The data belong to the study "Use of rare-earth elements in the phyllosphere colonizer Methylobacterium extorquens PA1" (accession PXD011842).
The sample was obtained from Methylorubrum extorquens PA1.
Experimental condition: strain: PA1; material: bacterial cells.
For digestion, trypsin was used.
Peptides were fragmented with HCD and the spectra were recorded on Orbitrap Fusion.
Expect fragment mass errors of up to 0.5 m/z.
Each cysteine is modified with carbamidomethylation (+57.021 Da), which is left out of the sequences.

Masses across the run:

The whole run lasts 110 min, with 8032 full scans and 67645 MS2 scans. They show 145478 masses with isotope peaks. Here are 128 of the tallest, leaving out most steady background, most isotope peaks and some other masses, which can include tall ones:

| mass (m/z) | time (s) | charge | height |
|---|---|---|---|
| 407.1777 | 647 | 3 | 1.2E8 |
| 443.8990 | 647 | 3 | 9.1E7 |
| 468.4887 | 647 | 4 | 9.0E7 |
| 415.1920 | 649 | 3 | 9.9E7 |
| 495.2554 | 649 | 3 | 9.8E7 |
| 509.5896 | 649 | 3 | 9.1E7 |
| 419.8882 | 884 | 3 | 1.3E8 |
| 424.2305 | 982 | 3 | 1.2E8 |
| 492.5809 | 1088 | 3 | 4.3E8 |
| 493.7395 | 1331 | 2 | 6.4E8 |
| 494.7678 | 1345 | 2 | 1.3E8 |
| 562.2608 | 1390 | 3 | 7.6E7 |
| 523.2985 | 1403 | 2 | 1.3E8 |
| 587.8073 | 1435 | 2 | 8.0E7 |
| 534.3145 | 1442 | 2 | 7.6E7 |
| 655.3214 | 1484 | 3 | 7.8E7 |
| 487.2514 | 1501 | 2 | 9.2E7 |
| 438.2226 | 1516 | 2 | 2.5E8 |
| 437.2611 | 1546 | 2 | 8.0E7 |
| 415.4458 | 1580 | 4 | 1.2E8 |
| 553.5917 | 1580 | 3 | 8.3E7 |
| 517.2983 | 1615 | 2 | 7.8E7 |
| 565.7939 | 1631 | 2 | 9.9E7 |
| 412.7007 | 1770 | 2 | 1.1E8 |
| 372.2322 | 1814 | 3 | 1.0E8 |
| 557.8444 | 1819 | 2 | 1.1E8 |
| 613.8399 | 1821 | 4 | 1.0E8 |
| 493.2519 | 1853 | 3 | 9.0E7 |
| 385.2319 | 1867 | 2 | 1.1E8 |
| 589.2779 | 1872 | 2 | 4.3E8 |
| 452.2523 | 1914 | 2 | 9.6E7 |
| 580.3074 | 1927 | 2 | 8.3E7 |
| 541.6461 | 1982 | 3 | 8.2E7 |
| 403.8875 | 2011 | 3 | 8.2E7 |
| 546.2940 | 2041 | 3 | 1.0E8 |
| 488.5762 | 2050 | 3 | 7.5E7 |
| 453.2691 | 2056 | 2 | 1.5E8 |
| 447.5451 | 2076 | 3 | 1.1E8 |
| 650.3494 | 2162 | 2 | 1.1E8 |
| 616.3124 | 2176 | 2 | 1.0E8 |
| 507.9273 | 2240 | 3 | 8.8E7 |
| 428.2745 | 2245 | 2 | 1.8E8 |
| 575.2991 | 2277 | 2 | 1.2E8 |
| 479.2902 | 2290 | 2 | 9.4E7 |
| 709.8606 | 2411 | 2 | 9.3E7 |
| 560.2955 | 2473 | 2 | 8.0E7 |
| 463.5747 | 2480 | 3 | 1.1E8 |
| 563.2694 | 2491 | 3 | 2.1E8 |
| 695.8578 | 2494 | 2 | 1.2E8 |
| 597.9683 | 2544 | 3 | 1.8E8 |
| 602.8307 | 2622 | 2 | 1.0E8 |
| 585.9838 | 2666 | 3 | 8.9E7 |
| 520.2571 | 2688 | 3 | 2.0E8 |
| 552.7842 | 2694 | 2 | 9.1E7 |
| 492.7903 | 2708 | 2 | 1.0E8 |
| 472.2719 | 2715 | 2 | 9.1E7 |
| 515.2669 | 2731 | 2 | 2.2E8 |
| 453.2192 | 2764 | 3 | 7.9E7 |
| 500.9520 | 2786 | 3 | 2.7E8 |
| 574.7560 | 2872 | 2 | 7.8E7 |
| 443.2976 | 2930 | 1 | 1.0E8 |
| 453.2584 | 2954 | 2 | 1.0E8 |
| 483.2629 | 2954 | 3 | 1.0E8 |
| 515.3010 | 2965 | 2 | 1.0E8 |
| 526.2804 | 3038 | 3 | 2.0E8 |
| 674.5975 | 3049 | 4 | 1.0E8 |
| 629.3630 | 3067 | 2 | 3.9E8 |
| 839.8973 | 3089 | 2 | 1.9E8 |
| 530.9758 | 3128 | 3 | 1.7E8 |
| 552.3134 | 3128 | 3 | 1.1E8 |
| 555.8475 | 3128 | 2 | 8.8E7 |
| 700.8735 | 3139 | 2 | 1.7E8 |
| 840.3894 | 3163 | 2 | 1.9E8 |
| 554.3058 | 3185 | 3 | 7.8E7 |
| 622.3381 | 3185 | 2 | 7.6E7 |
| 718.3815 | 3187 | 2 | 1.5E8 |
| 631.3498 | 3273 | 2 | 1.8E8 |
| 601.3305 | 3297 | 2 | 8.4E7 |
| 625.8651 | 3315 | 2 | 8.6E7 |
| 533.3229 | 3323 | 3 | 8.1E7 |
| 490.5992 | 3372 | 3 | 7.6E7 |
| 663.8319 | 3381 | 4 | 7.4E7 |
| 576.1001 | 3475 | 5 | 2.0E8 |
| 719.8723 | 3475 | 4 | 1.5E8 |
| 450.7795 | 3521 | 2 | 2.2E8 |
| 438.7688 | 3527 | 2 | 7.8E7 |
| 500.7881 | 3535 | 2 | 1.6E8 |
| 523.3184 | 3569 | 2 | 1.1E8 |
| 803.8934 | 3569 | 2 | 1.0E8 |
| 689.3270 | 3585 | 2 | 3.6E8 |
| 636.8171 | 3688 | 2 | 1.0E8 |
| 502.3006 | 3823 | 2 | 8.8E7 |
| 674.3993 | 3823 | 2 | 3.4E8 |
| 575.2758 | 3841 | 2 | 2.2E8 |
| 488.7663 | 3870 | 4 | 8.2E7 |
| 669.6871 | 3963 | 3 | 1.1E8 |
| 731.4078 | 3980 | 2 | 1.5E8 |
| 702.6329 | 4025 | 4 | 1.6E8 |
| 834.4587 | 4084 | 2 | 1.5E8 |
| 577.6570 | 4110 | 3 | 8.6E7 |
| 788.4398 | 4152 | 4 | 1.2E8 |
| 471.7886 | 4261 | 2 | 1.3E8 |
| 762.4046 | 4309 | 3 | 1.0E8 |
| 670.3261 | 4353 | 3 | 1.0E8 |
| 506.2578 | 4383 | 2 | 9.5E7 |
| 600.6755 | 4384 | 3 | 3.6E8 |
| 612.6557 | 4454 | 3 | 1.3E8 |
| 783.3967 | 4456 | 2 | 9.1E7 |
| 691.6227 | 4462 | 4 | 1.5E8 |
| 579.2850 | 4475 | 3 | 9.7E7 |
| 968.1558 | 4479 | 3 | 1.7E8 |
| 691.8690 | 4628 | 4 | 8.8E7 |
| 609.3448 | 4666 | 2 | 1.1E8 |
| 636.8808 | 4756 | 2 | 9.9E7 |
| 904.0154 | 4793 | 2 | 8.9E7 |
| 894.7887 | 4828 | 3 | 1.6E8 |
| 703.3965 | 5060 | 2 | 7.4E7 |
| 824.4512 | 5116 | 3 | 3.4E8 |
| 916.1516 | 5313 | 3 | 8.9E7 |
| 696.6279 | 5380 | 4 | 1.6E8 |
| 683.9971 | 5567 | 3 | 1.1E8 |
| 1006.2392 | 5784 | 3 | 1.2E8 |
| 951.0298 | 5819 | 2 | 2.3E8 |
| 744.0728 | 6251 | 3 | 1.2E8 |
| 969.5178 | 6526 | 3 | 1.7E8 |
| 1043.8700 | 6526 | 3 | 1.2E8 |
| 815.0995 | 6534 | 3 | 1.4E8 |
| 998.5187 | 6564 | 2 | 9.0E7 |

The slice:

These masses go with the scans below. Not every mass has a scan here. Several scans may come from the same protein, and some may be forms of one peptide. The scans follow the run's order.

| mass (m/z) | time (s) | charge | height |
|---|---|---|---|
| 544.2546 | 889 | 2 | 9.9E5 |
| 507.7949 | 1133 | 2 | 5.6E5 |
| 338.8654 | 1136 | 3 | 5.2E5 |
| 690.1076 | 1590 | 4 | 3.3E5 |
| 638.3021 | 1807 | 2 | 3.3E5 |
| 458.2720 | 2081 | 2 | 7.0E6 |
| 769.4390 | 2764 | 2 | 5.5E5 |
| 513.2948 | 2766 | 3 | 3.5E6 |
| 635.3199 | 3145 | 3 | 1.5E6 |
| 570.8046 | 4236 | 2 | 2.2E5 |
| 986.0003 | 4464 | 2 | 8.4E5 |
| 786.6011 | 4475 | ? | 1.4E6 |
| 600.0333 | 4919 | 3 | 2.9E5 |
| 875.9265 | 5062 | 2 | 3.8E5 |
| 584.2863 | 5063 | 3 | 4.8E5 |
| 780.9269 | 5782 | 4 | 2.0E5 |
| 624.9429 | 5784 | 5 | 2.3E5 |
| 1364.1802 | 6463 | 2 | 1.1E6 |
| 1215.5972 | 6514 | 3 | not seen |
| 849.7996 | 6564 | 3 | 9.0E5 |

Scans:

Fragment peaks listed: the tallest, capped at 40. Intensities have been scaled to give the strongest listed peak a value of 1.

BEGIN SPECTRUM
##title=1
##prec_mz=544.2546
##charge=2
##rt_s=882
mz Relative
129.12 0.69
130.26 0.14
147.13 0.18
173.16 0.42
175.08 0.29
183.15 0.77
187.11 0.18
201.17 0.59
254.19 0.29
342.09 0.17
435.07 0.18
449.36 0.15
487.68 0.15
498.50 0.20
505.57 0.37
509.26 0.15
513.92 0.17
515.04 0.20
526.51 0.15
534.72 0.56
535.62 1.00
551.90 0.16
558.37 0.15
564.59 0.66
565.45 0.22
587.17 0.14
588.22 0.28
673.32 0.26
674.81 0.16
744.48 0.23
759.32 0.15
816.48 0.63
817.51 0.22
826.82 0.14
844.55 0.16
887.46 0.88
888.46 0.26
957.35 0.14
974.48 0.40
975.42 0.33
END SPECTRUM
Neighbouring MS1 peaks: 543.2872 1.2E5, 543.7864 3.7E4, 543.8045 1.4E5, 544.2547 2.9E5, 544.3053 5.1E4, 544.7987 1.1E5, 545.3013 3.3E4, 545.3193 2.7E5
ID: GDYYREQR isolated at M+1
Reliability: 20%
Could also be: (carb)-SSAPEETAPR 10%; anything else 70%
Peak annotations (top candidate):
- b2, 173.16
- y1, 175.08
- precursor-H2O^2, 534.72
- precursor-NH3^2, 535.62
- y4, 588.22

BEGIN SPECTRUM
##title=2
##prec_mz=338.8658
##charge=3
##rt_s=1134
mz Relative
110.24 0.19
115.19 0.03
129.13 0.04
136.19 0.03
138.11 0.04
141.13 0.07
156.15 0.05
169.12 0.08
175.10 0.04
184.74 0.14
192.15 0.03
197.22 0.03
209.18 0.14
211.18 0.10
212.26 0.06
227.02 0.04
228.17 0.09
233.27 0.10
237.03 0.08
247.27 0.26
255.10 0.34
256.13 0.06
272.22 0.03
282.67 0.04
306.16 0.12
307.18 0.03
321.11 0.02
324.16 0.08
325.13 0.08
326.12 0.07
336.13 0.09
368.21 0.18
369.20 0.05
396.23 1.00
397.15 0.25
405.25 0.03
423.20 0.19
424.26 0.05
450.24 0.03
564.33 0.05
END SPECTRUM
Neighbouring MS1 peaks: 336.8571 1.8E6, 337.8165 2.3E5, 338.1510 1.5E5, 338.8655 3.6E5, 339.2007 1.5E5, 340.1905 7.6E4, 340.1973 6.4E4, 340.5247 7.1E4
ID: ARPAPVPAHV
Reliability: 99%
From: Glycolate oxidase iron-sulfur subunit (KEC54_17440, A0AAX3WA44, Methylorubrum extorquens)
Peak annotations:
- b2-NH3, 211.18
- b2, 228.17
- b5^2, 247.27
- y2, 255.10
- b3, 325.13
- b7-H2O^2, 336.13
- a4, 368.21
- b4, 396.23
- b4 isotope, 397.15
- y4, 423.20
- y4 isotope, 424.26

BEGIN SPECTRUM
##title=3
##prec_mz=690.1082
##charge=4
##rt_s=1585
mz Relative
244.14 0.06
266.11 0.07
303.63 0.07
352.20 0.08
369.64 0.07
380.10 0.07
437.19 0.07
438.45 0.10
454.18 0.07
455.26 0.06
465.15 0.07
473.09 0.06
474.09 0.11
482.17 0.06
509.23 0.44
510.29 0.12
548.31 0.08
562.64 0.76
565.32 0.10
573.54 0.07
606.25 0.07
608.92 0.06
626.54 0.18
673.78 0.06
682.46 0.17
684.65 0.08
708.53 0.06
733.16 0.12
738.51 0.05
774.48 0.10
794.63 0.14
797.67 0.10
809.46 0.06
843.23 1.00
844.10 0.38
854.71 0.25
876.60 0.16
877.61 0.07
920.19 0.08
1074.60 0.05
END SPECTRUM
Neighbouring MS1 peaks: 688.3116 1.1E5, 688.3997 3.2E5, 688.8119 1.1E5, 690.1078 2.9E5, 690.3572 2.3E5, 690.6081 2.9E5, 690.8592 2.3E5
ID: HQTAAPPANGQPPATDGQAAPAPKPAAPK
Reliability: 99%
From: Uncharacterized protein (TK0001_0356, A0A2N9AHW0, Methylorubrum extorquens)
Peak annotations:
- y2, 244.14
- b2, 266.11
- b6^2, 303.63
- b7^2, 352.20
- b4, 438.45
- b5, 509.23
- b5 isotope, 510.29
- y18^3, 562.64
- b6, 606.25
- y7, 708.53
- b8, 774.48
- y17^2, 794.63
- b17-H2O^2, 797.67
- y18^2, 843.23
- y9, 876.60
- y9 isotope, 877.61

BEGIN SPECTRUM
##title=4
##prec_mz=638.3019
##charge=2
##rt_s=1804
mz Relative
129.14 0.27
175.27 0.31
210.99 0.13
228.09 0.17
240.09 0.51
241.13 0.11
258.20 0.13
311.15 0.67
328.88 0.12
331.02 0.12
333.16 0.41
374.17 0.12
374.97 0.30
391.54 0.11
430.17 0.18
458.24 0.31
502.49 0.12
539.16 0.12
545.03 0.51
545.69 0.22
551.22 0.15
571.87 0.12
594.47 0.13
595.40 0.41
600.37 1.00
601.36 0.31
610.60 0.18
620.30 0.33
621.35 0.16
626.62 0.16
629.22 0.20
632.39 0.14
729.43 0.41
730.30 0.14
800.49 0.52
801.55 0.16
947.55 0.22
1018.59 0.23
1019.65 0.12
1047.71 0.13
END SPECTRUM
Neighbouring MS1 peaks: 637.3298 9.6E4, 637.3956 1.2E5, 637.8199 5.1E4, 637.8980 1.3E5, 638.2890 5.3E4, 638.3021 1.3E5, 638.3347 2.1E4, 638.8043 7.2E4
ID: EQAFAEPQEAR
Reliability: 99%
From: DUF1007 family protein (KEC54_08185, A0AAX3WJ03, Methylorubrum extorquens)
Peak annotations:
- y1, 175.27
- b2-H2O, 240.09
- b2, 258.20
- b3-H2O, 311.15
- b4-H2O, 458.24
- y5, 600.37
- y5 isotope, 601.36
- precursor-H2O^2, 629.22
- y6, 729.43
- y6 isotope, 730.30
- y7, 800.49
- y7 isotope, 801.55
- y8, 947.55
- y9, 1018.59
- y9 isotope, 1019.65

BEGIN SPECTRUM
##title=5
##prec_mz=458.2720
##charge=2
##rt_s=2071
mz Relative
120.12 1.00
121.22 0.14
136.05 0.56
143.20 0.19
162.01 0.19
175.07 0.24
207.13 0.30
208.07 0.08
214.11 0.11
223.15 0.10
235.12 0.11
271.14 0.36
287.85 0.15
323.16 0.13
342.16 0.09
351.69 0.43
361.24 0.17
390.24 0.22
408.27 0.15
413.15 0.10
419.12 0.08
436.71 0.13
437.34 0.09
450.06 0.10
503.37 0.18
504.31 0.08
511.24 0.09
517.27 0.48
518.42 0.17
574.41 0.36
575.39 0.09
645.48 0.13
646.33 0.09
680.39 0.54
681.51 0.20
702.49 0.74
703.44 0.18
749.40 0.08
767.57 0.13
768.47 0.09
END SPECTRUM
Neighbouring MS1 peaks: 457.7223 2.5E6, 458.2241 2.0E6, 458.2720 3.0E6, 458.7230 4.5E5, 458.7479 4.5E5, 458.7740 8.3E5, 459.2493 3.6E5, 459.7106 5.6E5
ID: AAKAAREAK
Reliability: 30%
Could also be: anything else 70%
From: Bifunctional protein GlmU (glmU, A0AAX3WD48, Methylorubrum extorquens), if the peptide is right
Peak annotations:
- b2, 143.20
- b3, 271.14
- y5^2, 287.85
- b4, 342.16
- y4, 503.37
- y4 isotope, 504.31
- y5, 574.41
- y5 isotope, 575.39
- y6, 645.48
- b7-H2O, 680.39
- b7-H2O isotope, 681.51

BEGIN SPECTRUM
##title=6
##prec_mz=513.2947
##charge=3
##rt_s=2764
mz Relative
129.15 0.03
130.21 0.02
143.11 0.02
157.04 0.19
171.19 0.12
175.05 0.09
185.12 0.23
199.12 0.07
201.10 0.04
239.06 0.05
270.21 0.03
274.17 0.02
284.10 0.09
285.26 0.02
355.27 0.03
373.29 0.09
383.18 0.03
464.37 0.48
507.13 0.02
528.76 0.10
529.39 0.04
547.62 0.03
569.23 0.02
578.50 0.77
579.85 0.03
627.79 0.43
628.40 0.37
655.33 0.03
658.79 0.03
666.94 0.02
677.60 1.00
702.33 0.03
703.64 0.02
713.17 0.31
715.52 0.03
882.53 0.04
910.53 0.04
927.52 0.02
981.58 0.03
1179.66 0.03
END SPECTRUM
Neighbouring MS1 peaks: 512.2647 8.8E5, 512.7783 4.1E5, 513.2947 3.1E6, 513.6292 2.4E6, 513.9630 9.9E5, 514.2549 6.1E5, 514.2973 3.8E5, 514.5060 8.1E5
ID: LAVVVEPGREDVVR
Reliability: 99%
From: Bifunctional protein GlmU (glmU, A0AAX3WD48, Methylorubrum extorquens)
Peak annotations:
- a2 or y1-H2O, 157.04
- y1, 175.05
- b2, 185.12
- y2, 274.17
- b3, 284.10
- y3, 373.29
- y8^2, 464.37
- y9^2, 528.76
- y10-H2O^2, 569.23
- y10^2, 578.50
- y11^2, 627.79
- y12^2, 677.60
- y13^2, 713.17
- y8-NH3, 910.53
- y8, 927.52

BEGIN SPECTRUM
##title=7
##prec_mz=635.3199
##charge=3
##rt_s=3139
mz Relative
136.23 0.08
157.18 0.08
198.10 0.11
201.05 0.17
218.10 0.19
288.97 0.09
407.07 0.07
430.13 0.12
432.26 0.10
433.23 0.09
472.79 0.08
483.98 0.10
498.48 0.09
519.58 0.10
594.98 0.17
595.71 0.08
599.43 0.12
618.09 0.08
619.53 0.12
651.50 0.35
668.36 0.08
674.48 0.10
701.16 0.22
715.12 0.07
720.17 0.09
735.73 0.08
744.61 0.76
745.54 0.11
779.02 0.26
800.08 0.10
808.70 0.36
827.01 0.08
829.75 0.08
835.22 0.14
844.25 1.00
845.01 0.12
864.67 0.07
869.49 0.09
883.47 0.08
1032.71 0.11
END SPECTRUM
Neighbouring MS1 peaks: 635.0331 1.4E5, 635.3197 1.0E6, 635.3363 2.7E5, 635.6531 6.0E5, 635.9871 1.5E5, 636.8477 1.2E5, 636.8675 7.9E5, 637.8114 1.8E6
ID: GCAQSVLRPDFNEAAIR
Reliability: 99%
From: Glycolate oxidase iron-sulfur subunit (KEC54_17440, A0AAX3WA44, Methylorubrum extorquens)
Peak annotations:
- y1-H2O, 157.18
- b2, 218.10
- b3, 288.97
- y4, 430.13
- y10^2, 594.98
- y11^2, 651.50
- y12^2, 701.16
- y13^2, 744.61
- y14^2 or b15^2, 808.70
- y15^2, 844.25
- y9, 1032.71

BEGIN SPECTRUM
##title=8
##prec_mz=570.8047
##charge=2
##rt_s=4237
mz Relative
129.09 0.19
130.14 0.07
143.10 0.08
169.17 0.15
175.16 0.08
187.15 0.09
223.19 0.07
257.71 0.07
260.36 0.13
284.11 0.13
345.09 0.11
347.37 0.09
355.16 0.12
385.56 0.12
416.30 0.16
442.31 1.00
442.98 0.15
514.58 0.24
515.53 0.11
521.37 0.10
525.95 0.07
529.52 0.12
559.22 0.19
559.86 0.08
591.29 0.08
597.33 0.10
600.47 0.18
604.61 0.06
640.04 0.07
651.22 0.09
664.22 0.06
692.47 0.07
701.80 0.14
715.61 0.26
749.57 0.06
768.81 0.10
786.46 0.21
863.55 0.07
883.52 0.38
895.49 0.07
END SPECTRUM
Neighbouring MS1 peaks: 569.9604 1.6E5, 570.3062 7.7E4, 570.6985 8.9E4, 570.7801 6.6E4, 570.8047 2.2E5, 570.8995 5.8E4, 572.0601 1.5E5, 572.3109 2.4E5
ID: (carb)-DVPADALAVAR
Reliability: 85%
Could also be: anything else 15%
From: Bifunctional protein GlmU (glmU, A0AAX3WD48, Methylorubrum extorquens)
Peak annotations:
- y1, 175.16
- b3, 355.16
- y4, 416.30
- y9^2, 442.31
- y6, 600.47
- y8, 786.46
- y9, 883.52
- b9, 895.49

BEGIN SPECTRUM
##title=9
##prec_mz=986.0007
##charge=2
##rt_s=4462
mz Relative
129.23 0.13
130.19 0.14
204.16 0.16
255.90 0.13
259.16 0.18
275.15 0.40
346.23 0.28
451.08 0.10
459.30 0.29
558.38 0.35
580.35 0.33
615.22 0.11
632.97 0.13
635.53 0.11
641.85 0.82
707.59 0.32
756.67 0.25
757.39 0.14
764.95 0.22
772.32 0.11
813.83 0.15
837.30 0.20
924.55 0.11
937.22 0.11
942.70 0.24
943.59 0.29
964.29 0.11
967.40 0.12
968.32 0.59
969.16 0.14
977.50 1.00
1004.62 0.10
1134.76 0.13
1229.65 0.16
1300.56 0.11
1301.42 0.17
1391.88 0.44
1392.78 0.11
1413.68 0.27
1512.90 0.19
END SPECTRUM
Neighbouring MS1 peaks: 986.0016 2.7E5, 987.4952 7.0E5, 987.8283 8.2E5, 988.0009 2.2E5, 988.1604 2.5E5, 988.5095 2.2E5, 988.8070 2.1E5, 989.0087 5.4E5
ID: unknown

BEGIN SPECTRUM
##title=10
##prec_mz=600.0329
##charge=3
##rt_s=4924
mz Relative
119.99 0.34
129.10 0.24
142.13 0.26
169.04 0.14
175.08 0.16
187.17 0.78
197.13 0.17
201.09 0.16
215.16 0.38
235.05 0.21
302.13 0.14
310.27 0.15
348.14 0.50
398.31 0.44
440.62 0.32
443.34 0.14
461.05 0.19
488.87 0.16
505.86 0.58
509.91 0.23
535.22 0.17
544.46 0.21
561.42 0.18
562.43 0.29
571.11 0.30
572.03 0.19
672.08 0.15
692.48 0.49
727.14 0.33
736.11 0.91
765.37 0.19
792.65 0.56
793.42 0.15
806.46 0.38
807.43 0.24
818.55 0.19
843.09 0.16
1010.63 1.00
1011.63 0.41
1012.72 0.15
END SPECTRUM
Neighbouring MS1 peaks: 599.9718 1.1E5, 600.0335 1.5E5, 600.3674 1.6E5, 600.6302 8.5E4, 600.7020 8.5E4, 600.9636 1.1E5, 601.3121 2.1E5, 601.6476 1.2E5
ID: LTLSFLLPLKTPAAQGK
Reliability: 99%
From: DUF1007 family protein (KEC54_08185, A0AAX3WJ03, Methylorubrum extorquens)
Peak annotations:
- imm F, 119.99
- y1-H2O, 129.10
- a2, 187.17
- b2-H2O, 197.13
- b2, 215.16
- b3-H2O, 310.27
- b8^2, 443.34
- y10^2, 505.86
- b5-H2O, 544.46
- b5 or y11^2, 562.43
- y6, 571.11
- y13^2, 692.48
- y14^2, 736.11
- y15^2, 792.65
- y16^2, 843.09
- y10, 1010.63
- y10 isotope, 1011.63

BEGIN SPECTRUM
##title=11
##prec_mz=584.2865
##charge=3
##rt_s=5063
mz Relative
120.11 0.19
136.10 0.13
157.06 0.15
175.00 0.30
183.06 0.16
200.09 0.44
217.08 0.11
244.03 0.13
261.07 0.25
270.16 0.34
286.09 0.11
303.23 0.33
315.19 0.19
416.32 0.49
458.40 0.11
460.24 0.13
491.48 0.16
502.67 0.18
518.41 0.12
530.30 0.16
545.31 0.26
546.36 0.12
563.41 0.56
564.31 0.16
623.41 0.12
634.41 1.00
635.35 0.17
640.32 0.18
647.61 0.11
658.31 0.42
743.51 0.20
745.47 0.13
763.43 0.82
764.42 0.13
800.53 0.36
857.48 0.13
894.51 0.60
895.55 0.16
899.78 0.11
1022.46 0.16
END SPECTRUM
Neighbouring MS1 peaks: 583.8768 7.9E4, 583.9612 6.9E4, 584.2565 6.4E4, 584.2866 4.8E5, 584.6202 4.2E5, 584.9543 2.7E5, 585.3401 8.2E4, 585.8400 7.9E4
ID: AQDTEIAQMEAFLQR
Reliability: 99%
From: DUF305 domain-containing protein (BK022_02260, A0A1S1P9T7, Methylorubrum extorquens)
Peak annotations:
- imm F, 120.11
- y1-H2O, 157.06
- b2, 200.09
- y2, 303.23
- b3, 315.19
- y3, 416.32
- b5, 545.31
- y4, 563.41
- y4 isotope, 564.31
- y5, 634.41
- y5 isotope, 635.35
- b6-H2O, 640.32
- b6, 658.31
- y6-H2O, 745.47
- y6, 763.43
- y6 isotope, 764.42
- b8, 857.48
- y7, 894.51
- y7 isotope, 895.55
- y8, 1022.46

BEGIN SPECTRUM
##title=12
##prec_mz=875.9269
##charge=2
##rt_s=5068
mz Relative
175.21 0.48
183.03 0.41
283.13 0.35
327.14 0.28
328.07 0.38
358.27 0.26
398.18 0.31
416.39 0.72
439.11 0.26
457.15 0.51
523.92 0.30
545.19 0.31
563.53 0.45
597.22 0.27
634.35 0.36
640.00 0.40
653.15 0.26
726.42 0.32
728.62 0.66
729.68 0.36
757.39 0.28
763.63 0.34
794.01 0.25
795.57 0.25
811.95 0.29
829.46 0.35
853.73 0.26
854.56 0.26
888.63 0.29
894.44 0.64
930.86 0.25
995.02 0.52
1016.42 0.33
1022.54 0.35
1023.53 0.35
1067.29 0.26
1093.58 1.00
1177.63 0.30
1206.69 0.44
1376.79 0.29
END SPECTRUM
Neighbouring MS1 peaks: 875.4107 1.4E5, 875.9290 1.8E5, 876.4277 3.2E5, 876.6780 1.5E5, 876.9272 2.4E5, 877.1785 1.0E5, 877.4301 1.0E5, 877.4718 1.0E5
The same neutral mass as scan 11, at another charge and at about the same time. Shared peaks include that scan's b5, y4, y5, y6, y7 and y8.
ID: AQDTEIAQMEAFLQR
Reliability: 99%
From: DUF305 domain-containing protein (BK022_02260, A0A1S1P9T7, Methylorubrum extorquens)
Peak annotations:
- y1, 175.21
- b2-NH3, 183.03
- b4-H2O or y3-H2O, 398.18
- y3 or b4, 416.39
- b5, 545.19
- y4, 563.53
- y5, 634.35
- y6, 763.63
- y7, 894.44
- y8, 1022.54
- y9, 1093.58
- y10, 1206.69

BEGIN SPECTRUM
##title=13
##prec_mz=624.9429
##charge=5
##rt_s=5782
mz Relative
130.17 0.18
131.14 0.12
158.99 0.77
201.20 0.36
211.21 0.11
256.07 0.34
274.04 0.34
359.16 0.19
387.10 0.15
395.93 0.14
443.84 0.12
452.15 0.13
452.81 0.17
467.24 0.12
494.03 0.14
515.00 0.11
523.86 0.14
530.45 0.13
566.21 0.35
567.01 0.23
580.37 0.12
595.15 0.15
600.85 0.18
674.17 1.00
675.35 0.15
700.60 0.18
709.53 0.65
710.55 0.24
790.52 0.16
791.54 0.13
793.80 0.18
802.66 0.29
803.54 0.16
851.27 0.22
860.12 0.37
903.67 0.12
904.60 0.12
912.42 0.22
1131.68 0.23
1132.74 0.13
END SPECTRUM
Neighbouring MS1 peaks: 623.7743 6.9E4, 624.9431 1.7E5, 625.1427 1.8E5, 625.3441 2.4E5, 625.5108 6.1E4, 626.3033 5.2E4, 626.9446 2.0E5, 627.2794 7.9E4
ID: GTDIPILHTVELLDWATGGPRPEALAHLK
Reliability: 90%
From: Glycolate oxidase iron-sulfur subunit (KEC54_17440, A0AAX3WA44, Methylorubrum extorquens)
Peak annotations:
- b3-H2O, 256.07
- b3, 274.04
- a4, 359.16
- b4, 387.10
- y10^2, 566.21
- y13^2, 674.17
- y14^2, 709.53
- y15^2, 802.66
- y16^2, 860.12
- y25^3, 912.42
- y10, 1131.68
- y10 isotope, 1132.74

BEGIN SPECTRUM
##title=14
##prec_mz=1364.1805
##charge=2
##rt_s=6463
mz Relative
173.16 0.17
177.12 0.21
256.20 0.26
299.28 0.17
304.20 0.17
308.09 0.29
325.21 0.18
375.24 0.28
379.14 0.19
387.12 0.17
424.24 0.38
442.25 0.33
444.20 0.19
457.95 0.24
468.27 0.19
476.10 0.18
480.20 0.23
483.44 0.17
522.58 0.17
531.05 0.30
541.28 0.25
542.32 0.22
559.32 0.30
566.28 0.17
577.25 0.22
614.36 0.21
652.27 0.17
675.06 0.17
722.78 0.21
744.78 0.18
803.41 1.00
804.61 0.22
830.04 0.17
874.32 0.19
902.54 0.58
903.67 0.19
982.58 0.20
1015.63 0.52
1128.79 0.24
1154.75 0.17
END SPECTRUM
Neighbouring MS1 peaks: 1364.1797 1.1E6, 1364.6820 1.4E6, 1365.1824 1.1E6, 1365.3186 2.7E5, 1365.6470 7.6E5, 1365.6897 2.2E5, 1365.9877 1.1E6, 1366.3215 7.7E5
ID: VSATTVAQSLDVAQALTQAGYTATAMTG
Reliability: 60%
Could also be: anything else 40%
From: Heavy metal transporter (BK022_06545, A0A1S1PBE3, Methylorubrum extorquens), if the peptide is right
Peak annotations:
- y2, 177.12
- y3, 308.09
- y4, 379.14
- b5-H2O, 442.25
- y5, 480.20
- b6-H2O, 541.28
- b6, 559.32
- y7, 652.27
- b12-H2O, 1154.75

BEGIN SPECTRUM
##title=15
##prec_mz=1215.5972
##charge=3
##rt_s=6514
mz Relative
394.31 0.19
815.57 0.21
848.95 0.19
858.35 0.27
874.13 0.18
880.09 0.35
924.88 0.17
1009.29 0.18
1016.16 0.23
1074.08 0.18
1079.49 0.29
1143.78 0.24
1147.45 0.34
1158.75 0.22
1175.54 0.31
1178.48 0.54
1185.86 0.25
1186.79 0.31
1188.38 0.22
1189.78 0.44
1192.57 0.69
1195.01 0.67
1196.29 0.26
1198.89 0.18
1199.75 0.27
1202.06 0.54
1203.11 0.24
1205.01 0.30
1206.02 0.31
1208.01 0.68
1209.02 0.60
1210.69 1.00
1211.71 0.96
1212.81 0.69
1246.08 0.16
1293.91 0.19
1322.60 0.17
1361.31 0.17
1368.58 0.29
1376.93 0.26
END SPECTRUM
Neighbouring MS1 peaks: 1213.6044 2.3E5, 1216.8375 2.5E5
ID: unknown

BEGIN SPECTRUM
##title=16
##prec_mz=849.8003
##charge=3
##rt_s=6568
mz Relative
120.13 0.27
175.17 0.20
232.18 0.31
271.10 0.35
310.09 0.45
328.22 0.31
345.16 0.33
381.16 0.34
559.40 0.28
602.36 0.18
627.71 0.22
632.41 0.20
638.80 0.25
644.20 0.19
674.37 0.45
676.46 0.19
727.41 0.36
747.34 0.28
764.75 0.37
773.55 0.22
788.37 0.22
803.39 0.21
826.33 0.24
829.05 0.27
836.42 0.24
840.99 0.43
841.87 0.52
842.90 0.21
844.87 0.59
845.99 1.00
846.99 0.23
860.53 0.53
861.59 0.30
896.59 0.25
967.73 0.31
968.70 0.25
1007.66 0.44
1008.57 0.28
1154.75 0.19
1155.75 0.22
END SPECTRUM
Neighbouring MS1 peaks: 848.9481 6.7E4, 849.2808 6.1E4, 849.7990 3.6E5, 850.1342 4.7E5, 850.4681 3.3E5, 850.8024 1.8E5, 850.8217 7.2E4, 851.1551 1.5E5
ID: AAQLGGATLIAPETVFFSVDTILGR
Reliability: 99%
From: a variant or close relative of Bifunctional protein GlmU (glmU, A0AAX3WD48, Methylorubrum extorquens)
Peak annotations:
- imm F, 120.13
- y1, 175.17
- y2, 232.18
- b3, 271.10
- y3-NH3, 328.22
- y3, 345.16
- y5, 559.40
- y11^2, 627.71
- b14-H2O^2, 638.80
- y6, 674.37
- y7, 773.55
- y15^2, 826.33
- b17^2, 844.87
- y8, 860.53
- y8 isotope, 861.59
- b10, 896.59
- b11, 967.73
- y9, 1007.66
- y9 isotope, 1008.57
- y10, 1154.75

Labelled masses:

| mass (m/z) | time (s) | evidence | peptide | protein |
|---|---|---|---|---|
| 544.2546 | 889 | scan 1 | GDYYREQR isolated at M+1 (only a guess) | - |
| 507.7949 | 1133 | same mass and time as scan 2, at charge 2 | ARPAPVPAHV | Glycolate oxidase iron-sulfur subunit (A0AAX3WA44) |
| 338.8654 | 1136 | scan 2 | ARPAPVPAHV | Glycolate oxidase iron-sulfur subunit (A0AAX3WA44) |
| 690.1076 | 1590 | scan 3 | HQTAAPPANGQPPATDGQAAPAPKPAAPK | Uncharacterized protein (A0A2N9AHW0) |
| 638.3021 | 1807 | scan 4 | EQAFAEPQEAR | DUF1007 family protein (A0AAX3WJ03) |
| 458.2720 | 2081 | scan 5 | AAKAAREAK (only a guess) | glmU, if the peptide is right |
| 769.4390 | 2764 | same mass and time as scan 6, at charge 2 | LAVVVEPGREDVVR | glmU |
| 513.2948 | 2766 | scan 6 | LAVVVEPGREDVVR | glmU |
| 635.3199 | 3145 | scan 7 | GCAQSVLRPDFNEAAIR | Glycolate oxidase iron-sulfur subunit (A0AAX3WA44) |
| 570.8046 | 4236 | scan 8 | (carb)-DVPADALAVAR | glmU |
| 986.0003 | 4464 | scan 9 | no label | - |
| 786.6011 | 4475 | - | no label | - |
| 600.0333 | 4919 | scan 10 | LTLSFLLPLKTPAAQGK | DUF1007 family protein (A0AAX3WJ03) |
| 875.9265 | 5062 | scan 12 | AQDTEIAQMEAFLQR | DUF305 domain-containing protein (A0A1S1P9T7) |
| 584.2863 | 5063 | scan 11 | AQDTEIAQMEAFLQR | DUF305 domain-containing protein (A0A1S1P9T7) |
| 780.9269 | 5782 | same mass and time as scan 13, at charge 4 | GTDIPILHTVELLDWATGGPRPEALAHLK | Glycolate oxidase iron-sulfur subunit (A0AAX3WA44) |
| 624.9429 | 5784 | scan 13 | GTDIPILHTVELLDWATGGPRPEALAHLK | Glycolate oxidase iron-sulfur subunit (A0AAX3WA44) |
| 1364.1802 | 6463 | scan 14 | VSATTVAQSLDVAQALTQAGYTATAMTG (uncertain) | Heavy metal transporter (A0A1S1PBE3), if the peptide is right |
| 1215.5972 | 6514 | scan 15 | no label | - |
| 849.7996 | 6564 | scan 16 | AAQLGGATLIAPETVFFSVDTILGR | a variant or close relative of glmU |

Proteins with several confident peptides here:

- Scans 2, 7 and 13: 3 peptides of Glycolate oxidase iron-sulfur subunit (KEC54_17440, A0AAX3WA44, Methylorubrum extorquens). These scans cover residues 213-229 and 427-465 of its 465 residues.
- Scans 4 and 10: 2 peptides of DUF1007 family protein (KEC54_08185, A0AAX3WJ03, Methylorubrum extorquens). These scans cover residues 109-119 and 127-143 of its 225 residues.
- Scans 6, 8 and 16: 3 peptides of Bifunctional protein GlmU (glmU, A0AAX3WD48, Methylorubrum extorquens) or of its close relatives. Scan 5 may belong here too.